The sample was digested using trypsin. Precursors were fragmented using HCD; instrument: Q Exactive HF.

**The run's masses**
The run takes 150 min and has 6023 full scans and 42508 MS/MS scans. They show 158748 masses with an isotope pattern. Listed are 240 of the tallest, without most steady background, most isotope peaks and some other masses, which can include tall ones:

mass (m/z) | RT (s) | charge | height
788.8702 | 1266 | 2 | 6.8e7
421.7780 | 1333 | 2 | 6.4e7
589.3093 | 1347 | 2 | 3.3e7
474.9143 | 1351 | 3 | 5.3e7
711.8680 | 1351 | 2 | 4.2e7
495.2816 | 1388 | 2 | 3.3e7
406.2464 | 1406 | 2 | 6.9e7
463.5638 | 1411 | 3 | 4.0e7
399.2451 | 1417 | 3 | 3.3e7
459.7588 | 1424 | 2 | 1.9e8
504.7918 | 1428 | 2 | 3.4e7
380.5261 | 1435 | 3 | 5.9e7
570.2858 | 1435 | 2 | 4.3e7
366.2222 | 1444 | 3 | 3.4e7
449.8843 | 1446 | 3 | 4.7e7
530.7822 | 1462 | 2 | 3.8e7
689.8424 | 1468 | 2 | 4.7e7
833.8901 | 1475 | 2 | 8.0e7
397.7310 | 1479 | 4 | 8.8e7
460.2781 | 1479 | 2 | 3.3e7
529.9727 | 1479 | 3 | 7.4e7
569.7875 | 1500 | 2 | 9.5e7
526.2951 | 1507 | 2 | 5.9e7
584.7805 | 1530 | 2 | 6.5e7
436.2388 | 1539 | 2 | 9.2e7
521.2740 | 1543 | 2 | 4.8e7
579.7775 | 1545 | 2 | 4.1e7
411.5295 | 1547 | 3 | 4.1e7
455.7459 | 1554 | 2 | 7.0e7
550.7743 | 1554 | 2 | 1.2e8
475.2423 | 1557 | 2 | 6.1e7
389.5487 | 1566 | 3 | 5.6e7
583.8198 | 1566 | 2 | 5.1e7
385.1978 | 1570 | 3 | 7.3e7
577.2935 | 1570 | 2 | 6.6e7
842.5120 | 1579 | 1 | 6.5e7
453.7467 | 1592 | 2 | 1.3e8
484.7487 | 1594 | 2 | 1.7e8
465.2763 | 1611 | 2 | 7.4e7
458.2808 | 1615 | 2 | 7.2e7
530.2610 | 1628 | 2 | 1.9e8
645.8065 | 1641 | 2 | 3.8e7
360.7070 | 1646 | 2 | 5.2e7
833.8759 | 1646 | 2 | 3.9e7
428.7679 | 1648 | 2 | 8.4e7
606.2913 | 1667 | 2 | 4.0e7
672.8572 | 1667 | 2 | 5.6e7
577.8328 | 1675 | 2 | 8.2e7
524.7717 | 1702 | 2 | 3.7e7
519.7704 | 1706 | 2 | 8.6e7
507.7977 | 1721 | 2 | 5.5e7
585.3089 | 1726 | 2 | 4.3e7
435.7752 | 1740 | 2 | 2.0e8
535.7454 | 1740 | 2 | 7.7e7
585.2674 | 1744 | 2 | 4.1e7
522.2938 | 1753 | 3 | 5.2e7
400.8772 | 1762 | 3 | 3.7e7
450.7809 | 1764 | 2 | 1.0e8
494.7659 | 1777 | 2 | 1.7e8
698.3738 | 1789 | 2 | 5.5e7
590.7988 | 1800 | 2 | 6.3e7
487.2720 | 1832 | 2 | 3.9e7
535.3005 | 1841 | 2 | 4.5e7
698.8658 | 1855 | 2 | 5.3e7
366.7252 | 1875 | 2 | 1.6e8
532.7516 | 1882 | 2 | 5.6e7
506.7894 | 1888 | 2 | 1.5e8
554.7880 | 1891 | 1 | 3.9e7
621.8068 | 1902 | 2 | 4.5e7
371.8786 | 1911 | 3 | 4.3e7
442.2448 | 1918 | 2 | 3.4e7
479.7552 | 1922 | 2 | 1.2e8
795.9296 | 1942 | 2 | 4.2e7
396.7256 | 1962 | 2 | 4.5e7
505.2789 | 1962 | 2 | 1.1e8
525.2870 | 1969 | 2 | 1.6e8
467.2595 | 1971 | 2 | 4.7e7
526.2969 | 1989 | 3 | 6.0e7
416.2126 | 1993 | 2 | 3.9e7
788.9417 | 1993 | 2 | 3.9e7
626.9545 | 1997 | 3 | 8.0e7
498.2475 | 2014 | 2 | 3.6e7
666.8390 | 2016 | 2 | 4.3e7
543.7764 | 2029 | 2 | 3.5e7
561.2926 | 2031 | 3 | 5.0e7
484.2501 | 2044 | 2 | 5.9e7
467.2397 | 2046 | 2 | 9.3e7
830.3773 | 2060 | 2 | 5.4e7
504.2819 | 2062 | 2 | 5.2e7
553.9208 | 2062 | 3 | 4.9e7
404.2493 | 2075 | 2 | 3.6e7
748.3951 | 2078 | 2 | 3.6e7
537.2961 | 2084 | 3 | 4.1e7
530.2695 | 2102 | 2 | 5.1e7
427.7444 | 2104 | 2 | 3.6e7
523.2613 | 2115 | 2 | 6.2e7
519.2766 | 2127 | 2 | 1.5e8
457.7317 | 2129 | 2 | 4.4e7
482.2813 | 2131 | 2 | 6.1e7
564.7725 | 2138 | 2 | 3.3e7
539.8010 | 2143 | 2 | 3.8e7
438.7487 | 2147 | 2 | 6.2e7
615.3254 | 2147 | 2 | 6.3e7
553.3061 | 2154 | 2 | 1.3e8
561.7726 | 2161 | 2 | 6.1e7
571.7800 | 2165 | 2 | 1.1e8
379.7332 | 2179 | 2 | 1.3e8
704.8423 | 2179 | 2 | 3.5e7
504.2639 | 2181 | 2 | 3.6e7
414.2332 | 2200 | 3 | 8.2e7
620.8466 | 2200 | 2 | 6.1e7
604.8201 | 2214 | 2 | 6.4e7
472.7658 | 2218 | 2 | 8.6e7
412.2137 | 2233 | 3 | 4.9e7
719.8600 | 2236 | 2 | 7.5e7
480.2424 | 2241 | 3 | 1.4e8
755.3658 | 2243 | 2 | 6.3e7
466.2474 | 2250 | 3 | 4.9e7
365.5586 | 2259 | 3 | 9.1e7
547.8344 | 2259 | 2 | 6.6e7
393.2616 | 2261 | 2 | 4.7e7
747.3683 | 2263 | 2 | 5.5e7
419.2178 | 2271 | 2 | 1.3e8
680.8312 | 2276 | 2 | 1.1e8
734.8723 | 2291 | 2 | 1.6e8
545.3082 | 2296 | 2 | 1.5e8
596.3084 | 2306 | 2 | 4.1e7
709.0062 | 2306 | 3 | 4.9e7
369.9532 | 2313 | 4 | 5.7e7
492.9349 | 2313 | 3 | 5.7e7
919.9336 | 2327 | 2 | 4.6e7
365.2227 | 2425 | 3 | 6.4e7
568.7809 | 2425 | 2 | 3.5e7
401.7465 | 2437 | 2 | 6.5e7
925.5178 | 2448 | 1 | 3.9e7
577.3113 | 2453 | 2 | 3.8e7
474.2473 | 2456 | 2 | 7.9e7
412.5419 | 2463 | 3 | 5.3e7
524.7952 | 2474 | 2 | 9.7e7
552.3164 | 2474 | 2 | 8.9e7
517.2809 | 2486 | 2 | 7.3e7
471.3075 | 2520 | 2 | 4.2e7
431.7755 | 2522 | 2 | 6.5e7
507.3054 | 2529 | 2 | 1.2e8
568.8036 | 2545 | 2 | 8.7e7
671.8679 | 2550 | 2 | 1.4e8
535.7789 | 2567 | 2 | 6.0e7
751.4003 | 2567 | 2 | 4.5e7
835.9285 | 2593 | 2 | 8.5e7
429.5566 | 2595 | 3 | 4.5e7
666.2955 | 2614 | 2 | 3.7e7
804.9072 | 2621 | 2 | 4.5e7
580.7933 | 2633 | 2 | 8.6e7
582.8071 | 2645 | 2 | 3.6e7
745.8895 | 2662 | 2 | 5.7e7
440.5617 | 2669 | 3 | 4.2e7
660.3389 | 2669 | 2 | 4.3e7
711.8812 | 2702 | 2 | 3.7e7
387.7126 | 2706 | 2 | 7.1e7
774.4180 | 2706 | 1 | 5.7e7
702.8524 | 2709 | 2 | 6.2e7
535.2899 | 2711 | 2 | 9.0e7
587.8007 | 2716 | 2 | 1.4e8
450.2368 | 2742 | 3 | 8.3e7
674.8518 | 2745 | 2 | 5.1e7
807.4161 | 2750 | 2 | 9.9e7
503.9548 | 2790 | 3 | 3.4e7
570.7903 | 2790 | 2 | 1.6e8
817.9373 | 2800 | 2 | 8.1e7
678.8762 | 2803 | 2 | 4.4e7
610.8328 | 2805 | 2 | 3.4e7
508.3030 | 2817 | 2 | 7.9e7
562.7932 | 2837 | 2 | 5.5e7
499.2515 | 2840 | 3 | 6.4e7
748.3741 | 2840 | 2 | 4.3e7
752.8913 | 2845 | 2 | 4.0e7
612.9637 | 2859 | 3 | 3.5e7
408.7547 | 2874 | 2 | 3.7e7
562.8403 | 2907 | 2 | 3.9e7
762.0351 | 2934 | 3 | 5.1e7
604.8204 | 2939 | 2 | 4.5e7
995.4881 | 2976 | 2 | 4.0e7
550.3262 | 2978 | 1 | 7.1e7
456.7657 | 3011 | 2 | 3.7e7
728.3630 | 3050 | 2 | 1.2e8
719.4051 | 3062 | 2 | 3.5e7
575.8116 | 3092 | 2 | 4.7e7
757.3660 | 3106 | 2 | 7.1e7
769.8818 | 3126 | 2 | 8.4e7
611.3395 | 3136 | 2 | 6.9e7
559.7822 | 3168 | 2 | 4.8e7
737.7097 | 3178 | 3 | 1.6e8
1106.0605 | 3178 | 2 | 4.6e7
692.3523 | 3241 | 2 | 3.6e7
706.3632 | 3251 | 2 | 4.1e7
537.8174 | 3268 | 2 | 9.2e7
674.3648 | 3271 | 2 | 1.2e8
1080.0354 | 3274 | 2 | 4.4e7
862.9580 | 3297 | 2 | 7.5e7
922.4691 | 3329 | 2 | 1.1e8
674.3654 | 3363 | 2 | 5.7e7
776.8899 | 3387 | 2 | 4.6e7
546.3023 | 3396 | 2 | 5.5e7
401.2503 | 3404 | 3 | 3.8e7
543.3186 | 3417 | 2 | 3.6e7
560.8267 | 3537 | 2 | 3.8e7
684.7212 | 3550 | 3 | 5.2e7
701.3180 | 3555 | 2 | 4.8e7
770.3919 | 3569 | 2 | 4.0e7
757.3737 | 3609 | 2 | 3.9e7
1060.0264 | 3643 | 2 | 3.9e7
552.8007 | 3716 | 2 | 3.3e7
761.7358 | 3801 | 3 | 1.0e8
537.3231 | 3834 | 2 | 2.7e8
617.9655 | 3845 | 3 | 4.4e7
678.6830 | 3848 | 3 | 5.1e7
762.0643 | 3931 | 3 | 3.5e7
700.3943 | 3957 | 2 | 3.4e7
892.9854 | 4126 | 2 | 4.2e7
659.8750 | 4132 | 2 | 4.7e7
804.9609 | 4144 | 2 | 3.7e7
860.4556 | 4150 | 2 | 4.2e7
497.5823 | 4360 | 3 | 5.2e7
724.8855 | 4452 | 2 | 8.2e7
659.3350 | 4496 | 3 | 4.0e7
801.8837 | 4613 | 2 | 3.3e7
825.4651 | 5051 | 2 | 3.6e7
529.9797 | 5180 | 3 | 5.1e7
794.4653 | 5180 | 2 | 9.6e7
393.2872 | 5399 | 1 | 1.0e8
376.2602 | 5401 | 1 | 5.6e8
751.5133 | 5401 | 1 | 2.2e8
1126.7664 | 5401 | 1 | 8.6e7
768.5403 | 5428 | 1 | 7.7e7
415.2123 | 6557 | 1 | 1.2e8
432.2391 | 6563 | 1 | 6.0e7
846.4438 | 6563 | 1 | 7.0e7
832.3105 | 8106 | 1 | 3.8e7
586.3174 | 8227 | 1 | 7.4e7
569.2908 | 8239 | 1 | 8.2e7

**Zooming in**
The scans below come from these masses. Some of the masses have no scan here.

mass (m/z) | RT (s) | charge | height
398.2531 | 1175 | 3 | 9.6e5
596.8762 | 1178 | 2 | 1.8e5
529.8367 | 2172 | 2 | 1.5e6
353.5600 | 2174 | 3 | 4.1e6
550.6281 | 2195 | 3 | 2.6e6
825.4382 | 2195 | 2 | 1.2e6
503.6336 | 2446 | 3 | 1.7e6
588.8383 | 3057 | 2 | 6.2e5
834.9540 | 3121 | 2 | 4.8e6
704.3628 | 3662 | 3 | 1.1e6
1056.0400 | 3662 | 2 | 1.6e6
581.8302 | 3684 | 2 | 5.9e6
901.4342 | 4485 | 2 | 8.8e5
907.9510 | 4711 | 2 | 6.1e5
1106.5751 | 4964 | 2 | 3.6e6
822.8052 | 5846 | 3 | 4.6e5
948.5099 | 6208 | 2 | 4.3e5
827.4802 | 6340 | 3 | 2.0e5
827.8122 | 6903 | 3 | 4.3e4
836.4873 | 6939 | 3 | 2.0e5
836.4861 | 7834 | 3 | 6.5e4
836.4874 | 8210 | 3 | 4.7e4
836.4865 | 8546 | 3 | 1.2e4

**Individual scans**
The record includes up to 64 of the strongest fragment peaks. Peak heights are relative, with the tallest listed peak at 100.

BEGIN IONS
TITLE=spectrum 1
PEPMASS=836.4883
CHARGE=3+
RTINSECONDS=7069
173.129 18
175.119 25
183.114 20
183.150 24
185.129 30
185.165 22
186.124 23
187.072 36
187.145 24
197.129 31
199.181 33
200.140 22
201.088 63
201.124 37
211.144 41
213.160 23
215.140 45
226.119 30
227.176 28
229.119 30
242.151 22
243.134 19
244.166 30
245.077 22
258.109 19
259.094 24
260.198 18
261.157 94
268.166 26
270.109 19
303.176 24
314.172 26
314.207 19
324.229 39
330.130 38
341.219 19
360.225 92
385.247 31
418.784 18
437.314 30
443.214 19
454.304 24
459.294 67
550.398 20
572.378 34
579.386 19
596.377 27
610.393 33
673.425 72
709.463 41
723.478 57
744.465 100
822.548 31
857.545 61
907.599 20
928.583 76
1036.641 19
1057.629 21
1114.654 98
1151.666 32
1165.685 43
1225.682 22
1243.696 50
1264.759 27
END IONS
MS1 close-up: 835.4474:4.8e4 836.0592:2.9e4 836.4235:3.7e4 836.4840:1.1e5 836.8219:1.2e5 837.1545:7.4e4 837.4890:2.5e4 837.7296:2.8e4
Shortlist: not identified

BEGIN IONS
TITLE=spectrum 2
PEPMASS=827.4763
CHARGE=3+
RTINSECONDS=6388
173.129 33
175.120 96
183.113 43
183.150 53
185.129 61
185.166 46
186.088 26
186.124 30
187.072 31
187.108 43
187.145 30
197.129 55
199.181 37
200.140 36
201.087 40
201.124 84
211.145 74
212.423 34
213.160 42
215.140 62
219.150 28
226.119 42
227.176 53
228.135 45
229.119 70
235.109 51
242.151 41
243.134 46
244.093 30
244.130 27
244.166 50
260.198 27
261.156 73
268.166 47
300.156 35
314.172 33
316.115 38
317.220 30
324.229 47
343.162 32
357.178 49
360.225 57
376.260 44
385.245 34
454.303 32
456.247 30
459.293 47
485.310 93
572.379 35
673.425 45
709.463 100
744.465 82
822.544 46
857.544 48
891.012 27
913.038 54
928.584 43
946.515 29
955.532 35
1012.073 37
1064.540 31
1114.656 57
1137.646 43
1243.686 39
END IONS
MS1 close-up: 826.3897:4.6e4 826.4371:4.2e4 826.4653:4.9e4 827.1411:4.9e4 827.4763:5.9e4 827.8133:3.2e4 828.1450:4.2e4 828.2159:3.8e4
Shortlist:
1) SGKPLLIVAEEVEGEALATLVVNK selected as M+1 - 0.99
Labelled peaks: b7 at 709.46, y7 at 744.47, y2 at 261.16, y11 at 1114.66, y3 at 360.23, y8 at 857.54, y4 at 459.29, int. PLL at 324.23, y6 at 673.43, y9 at 928.58, b11 at 1137.65, b5(2+) at 242.15, y12 at 1243.69, int. EGE at 316.12, int. VAE at 300.16, y5 at 572.38, int. ATLV at 385.25, int. EAL at 314.17, y2-NH3 at 244.13

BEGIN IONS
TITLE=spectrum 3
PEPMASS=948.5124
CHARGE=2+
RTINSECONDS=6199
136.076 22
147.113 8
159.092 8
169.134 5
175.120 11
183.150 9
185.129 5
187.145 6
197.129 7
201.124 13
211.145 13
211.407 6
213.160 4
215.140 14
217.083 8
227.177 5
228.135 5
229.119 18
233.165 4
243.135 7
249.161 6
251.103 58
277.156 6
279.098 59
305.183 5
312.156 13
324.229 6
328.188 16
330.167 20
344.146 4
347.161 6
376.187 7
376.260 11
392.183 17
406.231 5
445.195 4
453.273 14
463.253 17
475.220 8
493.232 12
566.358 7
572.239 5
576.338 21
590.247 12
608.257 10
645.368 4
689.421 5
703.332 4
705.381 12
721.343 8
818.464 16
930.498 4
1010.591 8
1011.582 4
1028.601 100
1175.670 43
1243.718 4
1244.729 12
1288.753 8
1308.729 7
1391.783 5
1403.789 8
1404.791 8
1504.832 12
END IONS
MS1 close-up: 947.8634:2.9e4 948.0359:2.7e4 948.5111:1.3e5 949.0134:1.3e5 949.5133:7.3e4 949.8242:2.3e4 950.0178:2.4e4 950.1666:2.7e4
Shortlist:
1) DYLTDLFPILEIGTSAK - 0.99
Labelled peaks: y10 at 1028.60, b2 at 279.10, a2 at 251.10, y11 at 1175.67, imm. Y at 136.08, y6 at 576.34, int. LTD at 330.17, int. DL at 229.12, b3 at 392.18, y5 at 463.25, y8 at 818.46, int. LT at 215.14, int. PILE at 453.27, int. LTD-H2O at 312.16, int. PI at 211.15, y2-NH3 at 201.12, y7 at 705.38, b5-H2O at 590.25, b4 at 493.23, y14 at 1504.83, b5 at 608.26, int. PI-CO at 183.15, b4-H2O at 475.22, b6 at 721.34, y12 at 1288.75, y13 M+1 at 1404.79, y13 at 1403.79, int. TD at 217.08, y1 at 147.11, y10-H2O at 1010.59, int. DLF at 376.19, int. PILEI at 566.36, int. LT-H2O at 197.13, int. LE at 243.14, int. YL at 277.16, int. PIL at 324.23, int. YL-CO at 249.16, int. LT-CO at 187.15, y3 at 305.18, y4 at 406.23, int. IL at 227.18, y10-NH3 at 1011.58, b6-H2O at 703.33

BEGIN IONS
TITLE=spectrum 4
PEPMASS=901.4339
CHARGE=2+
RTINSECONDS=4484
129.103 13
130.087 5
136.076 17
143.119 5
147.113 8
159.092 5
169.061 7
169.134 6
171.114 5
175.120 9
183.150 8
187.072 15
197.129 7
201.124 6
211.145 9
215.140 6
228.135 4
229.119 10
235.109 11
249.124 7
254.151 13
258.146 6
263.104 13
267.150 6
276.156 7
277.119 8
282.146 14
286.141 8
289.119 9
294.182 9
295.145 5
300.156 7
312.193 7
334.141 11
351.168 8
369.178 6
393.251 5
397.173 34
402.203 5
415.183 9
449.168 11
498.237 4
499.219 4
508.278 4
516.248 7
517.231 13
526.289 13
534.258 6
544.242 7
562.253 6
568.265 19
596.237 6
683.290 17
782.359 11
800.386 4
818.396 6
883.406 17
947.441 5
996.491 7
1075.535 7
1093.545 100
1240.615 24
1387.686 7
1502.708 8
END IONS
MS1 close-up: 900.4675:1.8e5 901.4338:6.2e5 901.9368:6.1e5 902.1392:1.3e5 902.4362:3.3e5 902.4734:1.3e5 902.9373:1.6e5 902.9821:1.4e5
Shortlist:
1) EGIDFFPLTVDYQ[+0.9840]EK - 0.98
Labelled peaks: y9 at 1093.55, b4-H2O at 397.17, y10 at 1240.62, y4 at 568.27, imm. Y at 136.08, y5 at 683.29, y7 at 883.41, b2 at 187.07, b3-H2O at 282.15, int. PLTVD at 526.29, y1-H2O at 129.10, int. DF at 263.10, y6 at 782.36, int. DF-CO at 235.11, int. ID at 229.12, int. PLT-H2O at 294.18, b4 at 415.18, int. PL at 211.15, int. PL-CO at 183.15, int. GID at 286.14, y1 at 147.11, y12 at 1502.71, b3 at 300.16, int. LT-H2O at 197.13, b5-H2O at 544.24, int. PLT at 312.19, y9-H2O at 1075.54, y11 at 1387.69, y2 at 276.16, b2-H2O at 169.06, y8 at 996.49, b5 at 562.25, int. FF-CO at 267.15, y2-H2O at 258.15, int. TV at 201.12, int. LT at 215.14, a5 at 534.26, y1-NH3 at 130.09, int. GI at 171.11, int. GI-CO at 143.12, int. FF at 295.15

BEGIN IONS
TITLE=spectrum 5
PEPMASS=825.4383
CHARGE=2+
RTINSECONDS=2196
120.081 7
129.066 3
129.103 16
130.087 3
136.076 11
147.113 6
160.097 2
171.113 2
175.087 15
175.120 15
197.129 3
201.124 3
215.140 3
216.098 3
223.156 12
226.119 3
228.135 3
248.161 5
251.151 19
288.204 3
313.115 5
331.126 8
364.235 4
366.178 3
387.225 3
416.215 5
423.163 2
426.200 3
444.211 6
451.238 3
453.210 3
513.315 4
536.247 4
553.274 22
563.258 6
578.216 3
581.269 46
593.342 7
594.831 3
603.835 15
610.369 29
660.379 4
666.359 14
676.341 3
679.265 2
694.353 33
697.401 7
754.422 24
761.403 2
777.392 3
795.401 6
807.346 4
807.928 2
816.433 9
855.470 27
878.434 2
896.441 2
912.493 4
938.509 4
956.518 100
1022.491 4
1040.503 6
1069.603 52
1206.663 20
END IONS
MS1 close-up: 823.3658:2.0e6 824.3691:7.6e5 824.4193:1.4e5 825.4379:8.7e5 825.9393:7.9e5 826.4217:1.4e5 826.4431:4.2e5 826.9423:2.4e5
Shortlist: not identified

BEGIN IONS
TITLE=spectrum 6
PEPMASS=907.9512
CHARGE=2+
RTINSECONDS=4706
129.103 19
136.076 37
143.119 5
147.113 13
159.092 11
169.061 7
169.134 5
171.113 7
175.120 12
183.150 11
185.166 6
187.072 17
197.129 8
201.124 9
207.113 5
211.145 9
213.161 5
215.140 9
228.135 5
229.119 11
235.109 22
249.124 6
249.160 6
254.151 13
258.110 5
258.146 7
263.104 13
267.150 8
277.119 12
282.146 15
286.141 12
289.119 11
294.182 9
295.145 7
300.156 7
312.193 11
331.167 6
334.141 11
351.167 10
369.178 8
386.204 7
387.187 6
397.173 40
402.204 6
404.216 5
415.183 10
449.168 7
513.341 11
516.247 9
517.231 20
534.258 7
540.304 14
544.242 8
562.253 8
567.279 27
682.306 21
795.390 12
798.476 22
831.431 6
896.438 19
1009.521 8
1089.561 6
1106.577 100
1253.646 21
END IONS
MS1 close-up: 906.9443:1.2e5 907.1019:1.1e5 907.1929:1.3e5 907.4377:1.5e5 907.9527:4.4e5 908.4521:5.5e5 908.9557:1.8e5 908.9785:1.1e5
Shortlist: unknown

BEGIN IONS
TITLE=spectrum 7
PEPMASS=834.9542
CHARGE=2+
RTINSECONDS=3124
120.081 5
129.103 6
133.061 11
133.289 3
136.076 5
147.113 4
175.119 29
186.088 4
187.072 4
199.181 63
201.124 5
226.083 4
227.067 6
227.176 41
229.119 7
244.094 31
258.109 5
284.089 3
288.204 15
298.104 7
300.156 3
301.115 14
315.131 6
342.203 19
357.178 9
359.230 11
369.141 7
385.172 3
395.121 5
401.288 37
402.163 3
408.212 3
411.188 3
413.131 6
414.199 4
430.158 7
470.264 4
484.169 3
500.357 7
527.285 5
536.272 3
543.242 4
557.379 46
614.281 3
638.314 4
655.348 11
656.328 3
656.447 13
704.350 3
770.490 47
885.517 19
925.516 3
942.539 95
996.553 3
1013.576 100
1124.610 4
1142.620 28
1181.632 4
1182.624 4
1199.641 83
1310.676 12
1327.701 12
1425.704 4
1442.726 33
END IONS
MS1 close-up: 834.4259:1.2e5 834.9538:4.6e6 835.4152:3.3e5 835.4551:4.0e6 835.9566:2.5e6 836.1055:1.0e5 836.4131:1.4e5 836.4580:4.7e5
Shortlist: no confident match

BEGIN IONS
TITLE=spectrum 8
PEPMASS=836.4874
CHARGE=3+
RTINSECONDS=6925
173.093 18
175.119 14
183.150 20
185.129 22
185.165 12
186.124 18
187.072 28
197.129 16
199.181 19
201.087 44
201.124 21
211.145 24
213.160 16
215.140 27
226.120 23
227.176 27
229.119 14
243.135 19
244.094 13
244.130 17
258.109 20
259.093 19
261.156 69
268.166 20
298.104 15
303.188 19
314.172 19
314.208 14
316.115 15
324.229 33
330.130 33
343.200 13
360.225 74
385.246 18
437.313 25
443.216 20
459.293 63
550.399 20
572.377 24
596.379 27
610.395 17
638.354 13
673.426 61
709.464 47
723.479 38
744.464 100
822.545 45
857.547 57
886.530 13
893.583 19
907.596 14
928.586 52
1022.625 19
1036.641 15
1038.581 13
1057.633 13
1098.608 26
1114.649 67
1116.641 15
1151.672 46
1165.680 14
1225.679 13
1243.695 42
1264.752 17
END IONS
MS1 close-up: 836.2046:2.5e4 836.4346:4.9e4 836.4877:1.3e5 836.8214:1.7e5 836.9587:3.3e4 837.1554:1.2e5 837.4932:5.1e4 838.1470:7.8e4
Shortlist:
1) SGK[+14.0157]PLLIVAE[+14.0157]EVEGEALATLVVNK - 0.40
2) SGK[+14.0157]PLLIVAEE[+14.0157]VEGEALATLVVNK - 0.40
3) another sequence or form - 0.20
The peaks do not settle the modification site.
Labelled peaks for the first candidate: y7 at 744.46, y3 at 360.23, y2 at 261.16, y11 at 1114.65, y4 at 459.29, y6 at 673.43, y8 at 857.55, y9 at 928.59, b8 at 822.55, int. EA at 201.09, y12 at 1243.70, b7 at 723.48, int. PLL at 324.23, int. EG at 187.07, int. TL at 215.14, int. LL at 227.18, int. PLLI at 437.31, y5 at 572.38, int. PL at 211.15, int. AL at 185.13, int. EV-CO at 201.12, int. PL-CO at 183.15, int. VAE[+14.0157]E at 443.22, int. GEA at 258.11, b9 at 893.58, int. VAE[+14.0157] at 314.17, int. LL-CO at 199.18, int. ATLV at 385.25, int. AT at 173.09, b12 at 1264.75, b6 at 610.40, y2-NH3 at 244.13, int. IV at 213.16, int. TL-H2O at 197.13, int. EGE at 316.12, int. EGE-H2O at 298.10, b10 at 1036.64, b11 at 1165.68, int. TLV at 314.21, int. EV at 229.12, y12-H2O at 1225.68, y10 at 1057.63, y3-NH3 at 343.20, int. IV-CO at 185.17

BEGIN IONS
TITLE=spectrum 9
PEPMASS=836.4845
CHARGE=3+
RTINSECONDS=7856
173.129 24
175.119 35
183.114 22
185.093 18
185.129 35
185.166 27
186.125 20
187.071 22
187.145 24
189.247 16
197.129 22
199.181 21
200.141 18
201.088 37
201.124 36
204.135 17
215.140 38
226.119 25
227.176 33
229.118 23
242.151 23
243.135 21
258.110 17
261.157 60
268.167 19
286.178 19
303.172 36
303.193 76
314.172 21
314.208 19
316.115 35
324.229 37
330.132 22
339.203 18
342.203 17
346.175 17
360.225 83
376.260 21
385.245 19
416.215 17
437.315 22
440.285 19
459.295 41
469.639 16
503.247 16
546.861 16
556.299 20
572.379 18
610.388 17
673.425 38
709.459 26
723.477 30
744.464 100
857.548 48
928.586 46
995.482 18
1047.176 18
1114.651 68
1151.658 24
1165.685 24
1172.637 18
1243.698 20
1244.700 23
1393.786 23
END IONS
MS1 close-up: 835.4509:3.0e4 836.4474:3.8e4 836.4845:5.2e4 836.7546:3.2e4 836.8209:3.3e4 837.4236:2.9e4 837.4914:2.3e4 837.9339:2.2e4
Shortlist:
1) SGK[+14.0157]PLLIVAE[+14.0157]EVEGEALATLVVNK - 0.30
2) SGK[+14.0157]PLLIVAEE[+14.0157]VEGEALATLVVNK - 0.30
3) SGKPLLIVAE[+14.0157]E[+14.0157]VEGEALATLVVNK - 0.15
4) another sequence or form - 0.25
The peaks do not settle the modification site.
Labelled peaks for the first candidate: y7 at 744.46, y3 at 360.23, y11 at 1114.65, y2 at 261.16, y8 at 857.55, y9 at 928.59, y4 at 459.30, y6 at 673.43, int. PLL at 324.23, int. EGE at 316.12, b7 at 723.48, b11 at 1165.69, b13 at 1393.79, y12 M+1 at 1244.70, int. PLLI at 437.32, int. VAE[+14.0157] at 314.17, y12 at 1243.70, int. LAT at 286.18, int. TLV at 314.21, int. ATLV at 385.25, int. LAT-H2O at 268.17, y5 at 572.38, int. GEA at 258.11, b6 at 610.39

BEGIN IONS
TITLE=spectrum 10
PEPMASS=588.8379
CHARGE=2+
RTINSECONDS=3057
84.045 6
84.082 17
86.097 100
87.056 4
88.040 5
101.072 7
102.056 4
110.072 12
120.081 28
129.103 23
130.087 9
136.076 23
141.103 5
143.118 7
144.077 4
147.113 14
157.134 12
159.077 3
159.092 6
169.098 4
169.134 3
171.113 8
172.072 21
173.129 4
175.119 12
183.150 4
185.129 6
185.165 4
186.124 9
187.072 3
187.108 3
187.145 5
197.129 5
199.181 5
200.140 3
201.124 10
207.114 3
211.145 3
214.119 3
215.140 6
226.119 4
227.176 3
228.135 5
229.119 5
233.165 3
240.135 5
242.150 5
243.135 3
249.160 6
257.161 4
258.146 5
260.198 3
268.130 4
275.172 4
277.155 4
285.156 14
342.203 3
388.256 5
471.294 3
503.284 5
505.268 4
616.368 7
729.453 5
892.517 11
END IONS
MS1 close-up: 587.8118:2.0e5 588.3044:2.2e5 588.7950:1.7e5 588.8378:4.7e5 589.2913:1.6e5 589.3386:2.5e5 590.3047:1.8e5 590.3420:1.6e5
Shortlist:
1) NGIYIIDLQK - 0.99
Labelled peaks: imm. L/I at 86.10, y1-H2O at 129.10, imm. Y at 136.08, b2 at 172.07, imm. K-NH3 at 84.08, y1 at 147.11, b3 at 285.16, y7 at 892.52, int. ID-CO at 201.12, y1-NH3 at 130.09, int. GI at 171.11, int. GI-CO at 143.12, imm. Q at 101.07, y5 at 616.37, int. IY-CO at 249.16, imm. Q-NH3 at 84.05, y2-NH3 at 258.15, int. II-CO at 199.18, int. ID at 229.12, y3 at 388.26, y6 at 729.45, y4 at 503.28, imm. D at 88.04, int. LQ at 242.15, int. YIID at 505.27, a2 at 144.08, int. IY at 277.16, b3-NH3 at 268.13, y2 at 275.17, a3 at 257.16, a1 at 87.06, int. IID at 342.20, int. II at 227.18

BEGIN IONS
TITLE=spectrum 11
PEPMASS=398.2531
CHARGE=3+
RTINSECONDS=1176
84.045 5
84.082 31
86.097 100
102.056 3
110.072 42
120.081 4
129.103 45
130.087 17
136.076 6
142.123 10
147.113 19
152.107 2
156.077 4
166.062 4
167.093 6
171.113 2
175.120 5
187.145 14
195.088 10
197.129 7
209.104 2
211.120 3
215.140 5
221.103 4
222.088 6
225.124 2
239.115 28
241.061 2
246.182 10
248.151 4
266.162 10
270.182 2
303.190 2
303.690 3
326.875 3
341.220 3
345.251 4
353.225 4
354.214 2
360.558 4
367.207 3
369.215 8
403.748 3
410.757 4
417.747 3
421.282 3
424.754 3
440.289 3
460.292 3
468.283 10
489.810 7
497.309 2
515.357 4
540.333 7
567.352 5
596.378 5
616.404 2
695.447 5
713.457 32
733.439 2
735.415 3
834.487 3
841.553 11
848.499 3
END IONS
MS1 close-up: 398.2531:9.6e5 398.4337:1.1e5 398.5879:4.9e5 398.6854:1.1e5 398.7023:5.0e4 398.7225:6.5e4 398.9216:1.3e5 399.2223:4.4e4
Shortlist:
1) LTHKPTGIVVK - 0.99
Labelled peaks: imm. L/I at 86.10, y1-H2O at 129.10, imm. H at 110.07, y7 at 713.46, imm. K-NH3 at 84.08, int. TH at 239.12, y1 at 147.11, y1-NH3 at 130.09, a2 at 187.15, y8 at 841.55, int. HK at 266.16, int. PTGIV at 468.28, y2 at 246.18, int. PTGI at 369.22, y9(2+) at 489.81, y10(2+) at 540.33, b2-H2O at 197.13, b2 at 215.14, y7-H2O at 695.45, int. PTGIVV at 567.35, y3 at 345.25, y10(3+) at 360.56, y5 at 515.36, int. TH-H2O at 221.10, int. THK at 367.21, int. TH-CO at 211.12, b8(2+) at 424.75, y9(3+) at 326.88, y8(2+) at 421.28, b7 at 735.42, b8 at 848.50, y6 at 616.40, int. GIV at 270.18, int. GI at 171.11

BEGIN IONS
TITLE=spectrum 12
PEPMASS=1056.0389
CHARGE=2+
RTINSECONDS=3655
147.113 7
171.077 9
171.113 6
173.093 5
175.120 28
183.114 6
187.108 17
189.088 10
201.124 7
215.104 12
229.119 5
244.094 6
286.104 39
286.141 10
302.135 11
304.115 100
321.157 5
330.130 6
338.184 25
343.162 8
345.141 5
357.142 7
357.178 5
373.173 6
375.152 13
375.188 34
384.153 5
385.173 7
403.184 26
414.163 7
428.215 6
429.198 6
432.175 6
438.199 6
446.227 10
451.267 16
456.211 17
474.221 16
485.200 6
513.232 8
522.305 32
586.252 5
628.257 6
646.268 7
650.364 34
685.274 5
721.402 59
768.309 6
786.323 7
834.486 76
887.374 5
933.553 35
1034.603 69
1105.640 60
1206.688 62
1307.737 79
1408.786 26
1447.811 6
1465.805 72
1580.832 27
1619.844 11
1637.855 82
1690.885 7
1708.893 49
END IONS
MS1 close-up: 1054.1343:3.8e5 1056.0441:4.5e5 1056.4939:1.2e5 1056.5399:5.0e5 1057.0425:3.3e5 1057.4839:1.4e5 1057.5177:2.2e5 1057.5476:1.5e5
Shortlist:
1) TSDVAGDGTTTATVLAQAIYR - 0.70
2) TSDVAGDGTTTATVLAQALYR - 0.25
Mass alone cannot separate the I and L versions.
Labelled peaks for the first candidate: b3 at 304.12, y16 at 1637.86, y12 at 1307.74, y7 at 834.49, y14 at 1465.81, y9 at 1034.60, y11 at 1206.69, y10 at 1105.64, y6 at 721.40, y17 at 1708.89, b3-H2O at 286.10, y8 at 933.55, a4 at 375.19, y5 at 650.36, y4 at 522.31, y1 at 175.12, y15 at 1580.83, b4 at 403.18, y13 at 1408.79, y2 at 338.18, b5-H2O at 456.21, int. DV-CO at 187.11, y3 at 451.27, b5 at 474.22, int. DGTT at 375.15, int. DV at 215.10, y16-H2O at 1619.84, int. SDV at 302.14, int. DVA at 286.14, b2 at 189.09, a5 at 446.23, b2-H2O at 171.08, int. DVAG at 343.16, b6-H2O at 513.23, int. TV at 201.12, y17-H2O at 1690.89, b4-H2O at 385.17, b7 at 646.27, b9-H2O at 786.32, int. TV-H2O at 183.11, int. SDVA at 373.17, b7-H2O at 628.26, int. AGD at 244.09, int. VA at 171.11, y2-NH3 at 321.16, int. TA at 173.09, b10-H2O at 887.37, b8-H2O at 685.27

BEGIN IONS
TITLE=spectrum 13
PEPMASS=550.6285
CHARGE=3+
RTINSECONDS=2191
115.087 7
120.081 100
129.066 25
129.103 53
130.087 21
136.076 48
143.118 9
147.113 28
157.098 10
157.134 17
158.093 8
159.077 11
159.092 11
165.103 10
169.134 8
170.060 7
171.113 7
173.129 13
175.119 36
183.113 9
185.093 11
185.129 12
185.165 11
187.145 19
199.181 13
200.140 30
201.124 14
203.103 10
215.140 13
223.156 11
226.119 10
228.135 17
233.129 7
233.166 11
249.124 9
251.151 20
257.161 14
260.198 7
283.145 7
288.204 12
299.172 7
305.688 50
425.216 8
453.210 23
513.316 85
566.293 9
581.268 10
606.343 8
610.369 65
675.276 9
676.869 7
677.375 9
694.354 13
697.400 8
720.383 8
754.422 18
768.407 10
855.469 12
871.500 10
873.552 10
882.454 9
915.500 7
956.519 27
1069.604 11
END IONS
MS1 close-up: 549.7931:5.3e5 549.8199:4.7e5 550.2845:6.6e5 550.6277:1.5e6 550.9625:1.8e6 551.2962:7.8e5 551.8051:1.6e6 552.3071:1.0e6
Shortlist: no reliable match

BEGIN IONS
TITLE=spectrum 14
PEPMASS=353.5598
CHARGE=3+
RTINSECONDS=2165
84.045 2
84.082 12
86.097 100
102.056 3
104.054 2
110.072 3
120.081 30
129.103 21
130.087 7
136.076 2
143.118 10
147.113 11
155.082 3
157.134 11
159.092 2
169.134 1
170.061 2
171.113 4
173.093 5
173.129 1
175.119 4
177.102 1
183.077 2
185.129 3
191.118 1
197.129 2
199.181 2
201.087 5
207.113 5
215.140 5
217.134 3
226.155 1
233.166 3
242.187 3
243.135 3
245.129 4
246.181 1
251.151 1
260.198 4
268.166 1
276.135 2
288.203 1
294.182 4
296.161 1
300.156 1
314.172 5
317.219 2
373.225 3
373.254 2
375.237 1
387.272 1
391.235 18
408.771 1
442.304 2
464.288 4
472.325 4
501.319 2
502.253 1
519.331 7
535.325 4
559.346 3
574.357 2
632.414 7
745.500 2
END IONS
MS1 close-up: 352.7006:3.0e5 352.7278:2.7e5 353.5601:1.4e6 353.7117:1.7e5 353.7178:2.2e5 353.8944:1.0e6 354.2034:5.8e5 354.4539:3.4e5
Shortlist:
1) VE[+14.0157]AIIKPFK - 0.90
Labelled peaks: imm. L/I at 86.10, imm. F at 120.08, y1-H2O at 129.10, y3 at 391.24, imm. K-NH3 at 84.08, y1 at 147.11, int. AI-CO at 157.13, y5 at 632.41, y1-NH3 at 130.09, y4 at 519.33, a2 at 215.14, b3 at 314.17, y2 at 294.18, int. PF at 245.13, int. AI at 185.13, int. PF-CO at 217.13, b2 at 243.14, y3-H2O at 373.23, int. IK at 242.19, y6(2+) at 373.25, y6 at 745.50, y4-H2O at 501.32, y7(2+) at 408.77, b3-H2O at 296.16, int. KP at 226.16

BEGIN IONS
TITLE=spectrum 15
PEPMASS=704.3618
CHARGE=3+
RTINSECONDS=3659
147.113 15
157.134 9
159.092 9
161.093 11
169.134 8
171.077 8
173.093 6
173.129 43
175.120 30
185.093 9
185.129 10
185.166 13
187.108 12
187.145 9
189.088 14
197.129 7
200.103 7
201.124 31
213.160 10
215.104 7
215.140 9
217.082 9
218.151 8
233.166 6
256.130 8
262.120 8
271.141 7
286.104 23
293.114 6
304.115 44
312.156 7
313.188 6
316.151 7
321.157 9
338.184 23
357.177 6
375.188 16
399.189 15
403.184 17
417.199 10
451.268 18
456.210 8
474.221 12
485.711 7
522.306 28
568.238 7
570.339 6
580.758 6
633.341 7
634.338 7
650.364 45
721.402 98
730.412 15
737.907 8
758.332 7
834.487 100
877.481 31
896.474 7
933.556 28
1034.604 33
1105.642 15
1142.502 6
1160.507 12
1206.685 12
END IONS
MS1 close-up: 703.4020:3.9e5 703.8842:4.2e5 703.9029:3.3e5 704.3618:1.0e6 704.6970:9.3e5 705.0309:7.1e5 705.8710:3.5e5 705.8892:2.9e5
Shortlist:
1) TSDVAGDGTTTATVLAQAIYR - 0.70
2) TSDVAGDGTTTATVLAQALYR - 0.25
Mass alone cannot separate the I and L versions.
Labelled peaks for the first candidate: y7 at 834.49, y6 at 721.40, y5 at 650.36, b3 at 304.12, int. TV-CO at 173.13, y9 at 1034.60, int. TV at 201.12, y1 at 175.12, y4 at 522.31, y8 at 933.56, y2 at 338.18, b3-H2O at 286.10, y3 at 451.27, b4 at 403.18, a4 at 375.19, y10 at 1105.64, b2 at 189.09, int. VL-CO at 185.17, b13-H2O at 1160.51, int. DV-CO at 187.11, b5 at 474.22, y11 at 1206.69, a2 at 161.09, int. VL at 213.16, int. LA at 185.13, y2-NH3 at 321.16, int. LA-CO at 157.13, b2-H2O at 171.08, b5-H2O at 456.21, int. AQ at 200.10, int. AQA at 271.14, y5-NH3 at 633.34, int. DV at 215.10, int. LAQ at 313.19, int. TA at 173.09

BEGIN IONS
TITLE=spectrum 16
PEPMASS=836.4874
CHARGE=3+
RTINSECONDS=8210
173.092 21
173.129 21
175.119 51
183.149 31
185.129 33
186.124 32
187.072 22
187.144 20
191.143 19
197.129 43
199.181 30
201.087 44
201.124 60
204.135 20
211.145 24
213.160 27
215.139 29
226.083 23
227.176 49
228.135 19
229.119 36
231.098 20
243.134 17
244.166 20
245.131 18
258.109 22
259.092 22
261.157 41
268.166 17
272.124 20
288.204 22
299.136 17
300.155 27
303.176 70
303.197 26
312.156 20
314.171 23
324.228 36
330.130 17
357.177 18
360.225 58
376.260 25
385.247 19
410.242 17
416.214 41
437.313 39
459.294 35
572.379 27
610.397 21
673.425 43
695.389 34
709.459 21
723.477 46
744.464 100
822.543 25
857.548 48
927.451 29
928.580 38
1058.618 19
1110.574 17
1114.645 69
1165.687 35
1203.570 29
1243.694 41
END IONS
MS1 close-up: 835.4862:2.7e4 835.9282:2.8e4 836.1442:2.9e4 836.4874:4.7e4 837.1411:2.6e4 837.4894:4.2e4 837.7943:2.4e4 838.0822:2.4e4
Shortlist:
1) SGK[+14.0157]PLLIVAE[+14.0157]EVEGEALATLVVNK - 0.40
2) SGK[+14.0157]PLLIVAEE[+14.0157]VEGEALATLVVNK - 0.40
3) another sequence or form - 0.20
The peaks do not settle the modification site.
Labelled peaks for the first candidate: y7 at 744.46, y11 at 1114.65, y3 at 360.23, y8 at 857.55, b7 at 723.48, y6 at 673.43, y2 at 261.16, y12 at 1243.69, int. PLLI at 437.31, y9 at 928.58, int. PLL at 324.23, b11 at 1165.69, y4 at 459.29, y5 at 572.38, b8 at 822.54, int. VAE[+14.0157] at 314.17, int. GEA at 258.11, b6 at 610.40, int. ATLV at 385.25

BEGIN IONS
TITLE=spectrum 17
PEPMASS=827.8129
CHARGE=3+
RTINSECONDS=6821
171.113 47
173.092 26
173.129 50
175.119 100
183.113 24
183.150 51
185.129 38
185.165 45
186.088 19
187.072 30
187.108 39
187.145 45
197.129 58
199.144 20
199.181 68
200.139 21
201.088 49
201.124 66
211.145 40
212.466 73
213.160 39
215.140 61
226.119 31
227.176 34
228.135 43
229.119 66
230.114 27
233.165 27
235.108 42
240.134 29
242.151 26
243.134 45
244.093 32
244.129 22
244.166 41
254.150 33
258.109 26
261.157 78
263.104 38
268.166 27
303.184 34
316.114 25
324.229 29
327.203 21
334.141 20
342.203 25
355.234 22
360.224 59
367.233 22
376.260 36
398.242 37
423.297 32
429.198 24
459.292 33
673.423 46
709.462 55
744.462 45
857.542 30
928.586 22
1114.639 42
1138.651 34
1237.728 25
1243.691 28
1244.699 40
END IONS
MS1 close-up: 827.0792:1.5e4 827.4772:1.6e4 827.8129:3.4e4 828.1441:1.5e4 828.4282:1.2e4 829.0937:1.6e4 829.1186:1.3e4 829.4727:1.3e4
Shortlist:
1) SGKPLLIVAEEVEGEALATLVVNK selected as M+2 - 0.90
Labelled peaks: y2 at 261.16, y3 at 360.22, b7 at 709.46, y6 at 673.42, y7 at 744.46, y11 at 1114.64, y12 M+1 at 1244.70, y4 at 459.29, y8 at 857.54, int. PLL at 324.23, y12 at 1243.69, int. GEA at 258.11, b5(2+) at 242.15, int. EGE at 316.11, int. VAEE at 429.20, y9 at 928.59, b7(2+) at 355.23, y2-NH3 at 244.13

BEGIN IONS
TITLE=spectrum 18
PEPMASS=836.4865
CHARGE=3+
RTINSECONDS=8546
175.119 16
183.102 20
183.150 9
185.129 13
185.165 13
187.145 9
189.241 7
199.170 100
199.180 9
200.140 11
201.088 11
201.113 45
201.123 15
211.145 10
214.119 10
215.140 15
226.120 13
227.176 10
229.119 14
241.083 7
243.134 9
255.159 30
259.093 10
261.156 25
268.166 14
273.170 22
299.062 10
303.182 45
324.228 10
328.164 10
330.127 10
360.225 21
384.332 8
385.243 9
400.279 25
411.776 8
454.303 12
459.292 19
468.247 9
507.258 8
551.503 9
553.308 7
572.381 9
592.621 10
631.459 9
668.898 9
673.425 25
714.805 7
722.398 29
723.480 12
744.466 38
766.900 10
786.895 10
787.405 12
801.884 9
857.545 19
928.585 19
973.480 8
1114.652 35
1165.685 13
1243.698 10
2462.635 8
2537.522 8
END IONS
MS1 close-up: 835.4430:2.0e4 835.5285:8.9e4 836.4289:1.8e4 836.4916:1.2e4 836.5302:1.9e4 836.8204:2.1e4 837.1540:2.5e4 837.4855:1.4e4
Shortlist:
1) SGK[+14.0157]PLLIVAE[+14.0157]EVEGEALATLVVNK - 0.40
2) SGK[+14.0157]PLLIVAEE[+14.0157]VEGEALATLVVNK - 0.40
3) another sequence or form - 0.20
The peaks do not settle the modification site.
Labelled peaks for the first candidate: y7 at 744.47, y11 at 1114.65, y6 at 673.43, y2 at 261.16, y3 at 360.23, y9 at 928.59, y8 at 857.55, y4 at 459.29, b11 at 1165.69, b7 at 723.48, y12 at 1243.70, int. PLL at 324.23, int. ATLV at 385.24, y5 at 572.38, b8(2+) at 411.78

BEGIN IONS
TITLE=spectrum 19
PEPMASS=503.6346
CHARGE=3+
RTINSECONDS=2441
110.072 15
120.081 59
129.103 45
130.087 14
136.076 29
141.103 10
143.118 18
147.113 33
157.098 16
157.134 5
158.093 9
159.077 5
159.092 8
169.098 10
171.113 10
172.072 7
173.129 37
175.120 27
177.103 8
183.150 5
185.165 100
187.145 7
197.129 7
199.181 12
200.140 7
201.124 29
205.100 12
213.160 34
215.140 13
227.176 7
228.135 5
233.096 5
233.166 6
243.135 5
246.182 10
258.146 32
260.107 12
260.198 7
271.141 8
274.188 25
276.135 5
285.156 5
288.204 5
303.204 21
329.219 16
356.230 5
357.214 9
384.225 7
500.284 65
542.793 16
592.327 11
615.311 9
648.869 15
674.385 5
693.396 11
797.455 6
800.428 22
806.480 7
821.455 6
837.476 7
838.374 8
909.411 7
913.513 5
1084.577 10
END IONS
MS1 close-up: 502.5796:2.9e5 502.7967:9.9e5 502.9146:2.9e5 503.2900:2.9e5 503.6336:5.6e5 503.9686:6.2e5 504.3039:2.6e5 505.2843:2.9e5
Shortlist:
1) VILVGNLGKDPEVR - 0.99
Labelled peaks: a2 at 185.17, y4 at 500.28, b2 at 213.16, y1 at 175.12, y2 at 274.19, y7 at 800.43, y10(2+) at 542.79, y12(2+) at 648.87, y11(2+) at 592.33, y10 at 1084.58, y5 at 615.31, y1-NH3 at 158.09, int. VGN at 271.14, int. LVGN at 384.23, y8 at 913.51, int. GNL at 285.16

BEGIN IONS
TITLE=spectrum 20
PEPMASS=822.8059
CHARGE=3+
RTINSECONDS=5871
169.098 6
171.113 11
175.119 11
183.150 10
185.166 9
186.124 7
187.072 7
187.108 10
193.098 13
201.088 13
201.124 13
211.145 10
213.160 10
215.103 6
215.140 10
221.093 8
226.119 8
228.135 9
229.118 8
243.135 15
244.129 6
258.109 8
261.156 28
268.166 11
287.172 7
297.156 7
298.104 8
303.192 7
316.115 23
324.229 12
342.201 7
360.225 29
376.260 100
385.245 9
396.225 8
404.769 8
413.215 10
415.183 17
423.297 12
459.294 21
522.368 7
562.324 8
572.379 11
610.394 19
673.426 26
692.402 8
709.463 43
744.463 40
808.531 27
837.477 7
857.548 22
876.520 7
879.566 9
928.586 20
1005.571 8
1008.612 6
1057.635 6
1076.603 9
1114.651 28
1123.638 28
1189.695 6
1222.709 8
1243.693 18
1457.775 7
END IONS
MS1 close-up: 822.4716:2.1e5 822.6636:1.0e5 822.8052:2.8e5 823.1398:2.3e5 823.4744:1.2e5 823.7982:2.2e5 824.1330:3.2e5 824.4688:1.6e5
Shortlist:
1) SGKPLLIVAEDVEGEALATLVVNK selected as M+1 - 0.65
2) SGKPLLIVAEDIDGEALATLVVNK selected as M+1 - 0.35
More than one sequence is compatible with the scan.
Labelled peaks for the first candidate: b7 at 709.46, y7 at 744.46, y3 at 360.23, b11 at 1123.64, y2 at 261.16, y11 at 1114.65, b8 at 808.53, y6 at 673.43, int. AED at 316.12, y8 at 857.55, y4 at 459.29, y9 at 928.59, y12 at 1243.69, int. VAED at 415.18, int. VE-CO at 201.12, int. AE at 201.09, int. PLL at 324.23, y5 at 572.38, int. VA at 171.11, int. PL-CO at 183.15, int. IV at 213.16, int. TL at 215.14, int. DV-CO at 187.11, int. PL at 211.15, b9 at 879.57, int. ATLV at 385.25, int. IV-CO at 185.17, int. GEA at 258.11, b8(2+) at 404.77, b12 at 1222.71, int. AED-H2O at 298.10, int. VE at 229.12, b11(2+) at 562.32, int. GK at 186.12, y14 at 1457.78, int. EG at 187.07, y10 at 1057.64, int. DV at 215.10, b10 at 1008.61, y2-NH3 at 244.13

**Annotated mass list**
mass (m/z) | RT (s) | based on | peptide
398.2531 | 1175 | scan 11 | LTHKPTGIVVK
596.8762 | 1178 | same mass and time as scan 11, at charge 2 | LTHKPTGIVVK
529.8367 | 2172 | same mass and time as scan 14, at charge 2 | VE[+14.0157]AIIKPFK
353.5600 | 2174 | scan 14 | VE[+14.0157]AIIKPFK
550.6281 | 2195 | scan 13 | unknown
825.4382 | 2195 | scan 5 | unknown
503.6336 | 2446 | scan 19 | VILVGNLGKDPEVR
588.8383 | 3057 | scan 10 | NGIYIIDLQK
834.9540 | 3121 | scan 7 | unknown
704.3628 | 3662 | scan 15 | TSDVAGDGTTTATVLAQAIYR (I or L uncertain)
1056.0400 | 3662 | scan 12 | TSDVAGDGTTTATVLAQAIYR (I or L uncertain)
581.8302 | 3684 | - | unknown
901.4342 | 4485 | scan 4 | EGIDFFPLTVDYQ[+0.9840]EK
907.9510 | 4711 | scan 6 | unknown
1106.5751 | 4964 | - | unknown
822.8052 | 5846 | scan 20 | SGKPLLIVAEDVEGEALATLVVNK selected as M+1 (uncertain)
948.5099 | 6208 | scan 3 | DYLTDLFPILEIGTSAK
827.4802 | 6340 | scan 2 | SGKPLLIVAEEVEGEALATLVVNK selected as M+1
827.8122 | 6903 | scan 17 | SGKPLLIVAEEVEGEALATLVVNK selected as M+2
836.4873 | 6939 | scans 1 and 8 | SGK[+14.0157]PLLIVAE[+14.0157]EVEGEALATLVVNK (site uncertain)
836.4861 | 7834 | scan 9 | SGK[+14.0157]PLLIVAE[+14.0157]EVEGEALATLVVNK (only a guess)
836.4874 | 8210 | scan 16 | SGK[+14.0157]PLLIVAE[+14.0157]EVEGEALATLVVNK (site uncertain)
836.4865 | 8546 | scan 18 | SGK[+14.0157]PLLIVAE[+14.0157]EVEGEALATLVVNK (site uncertain)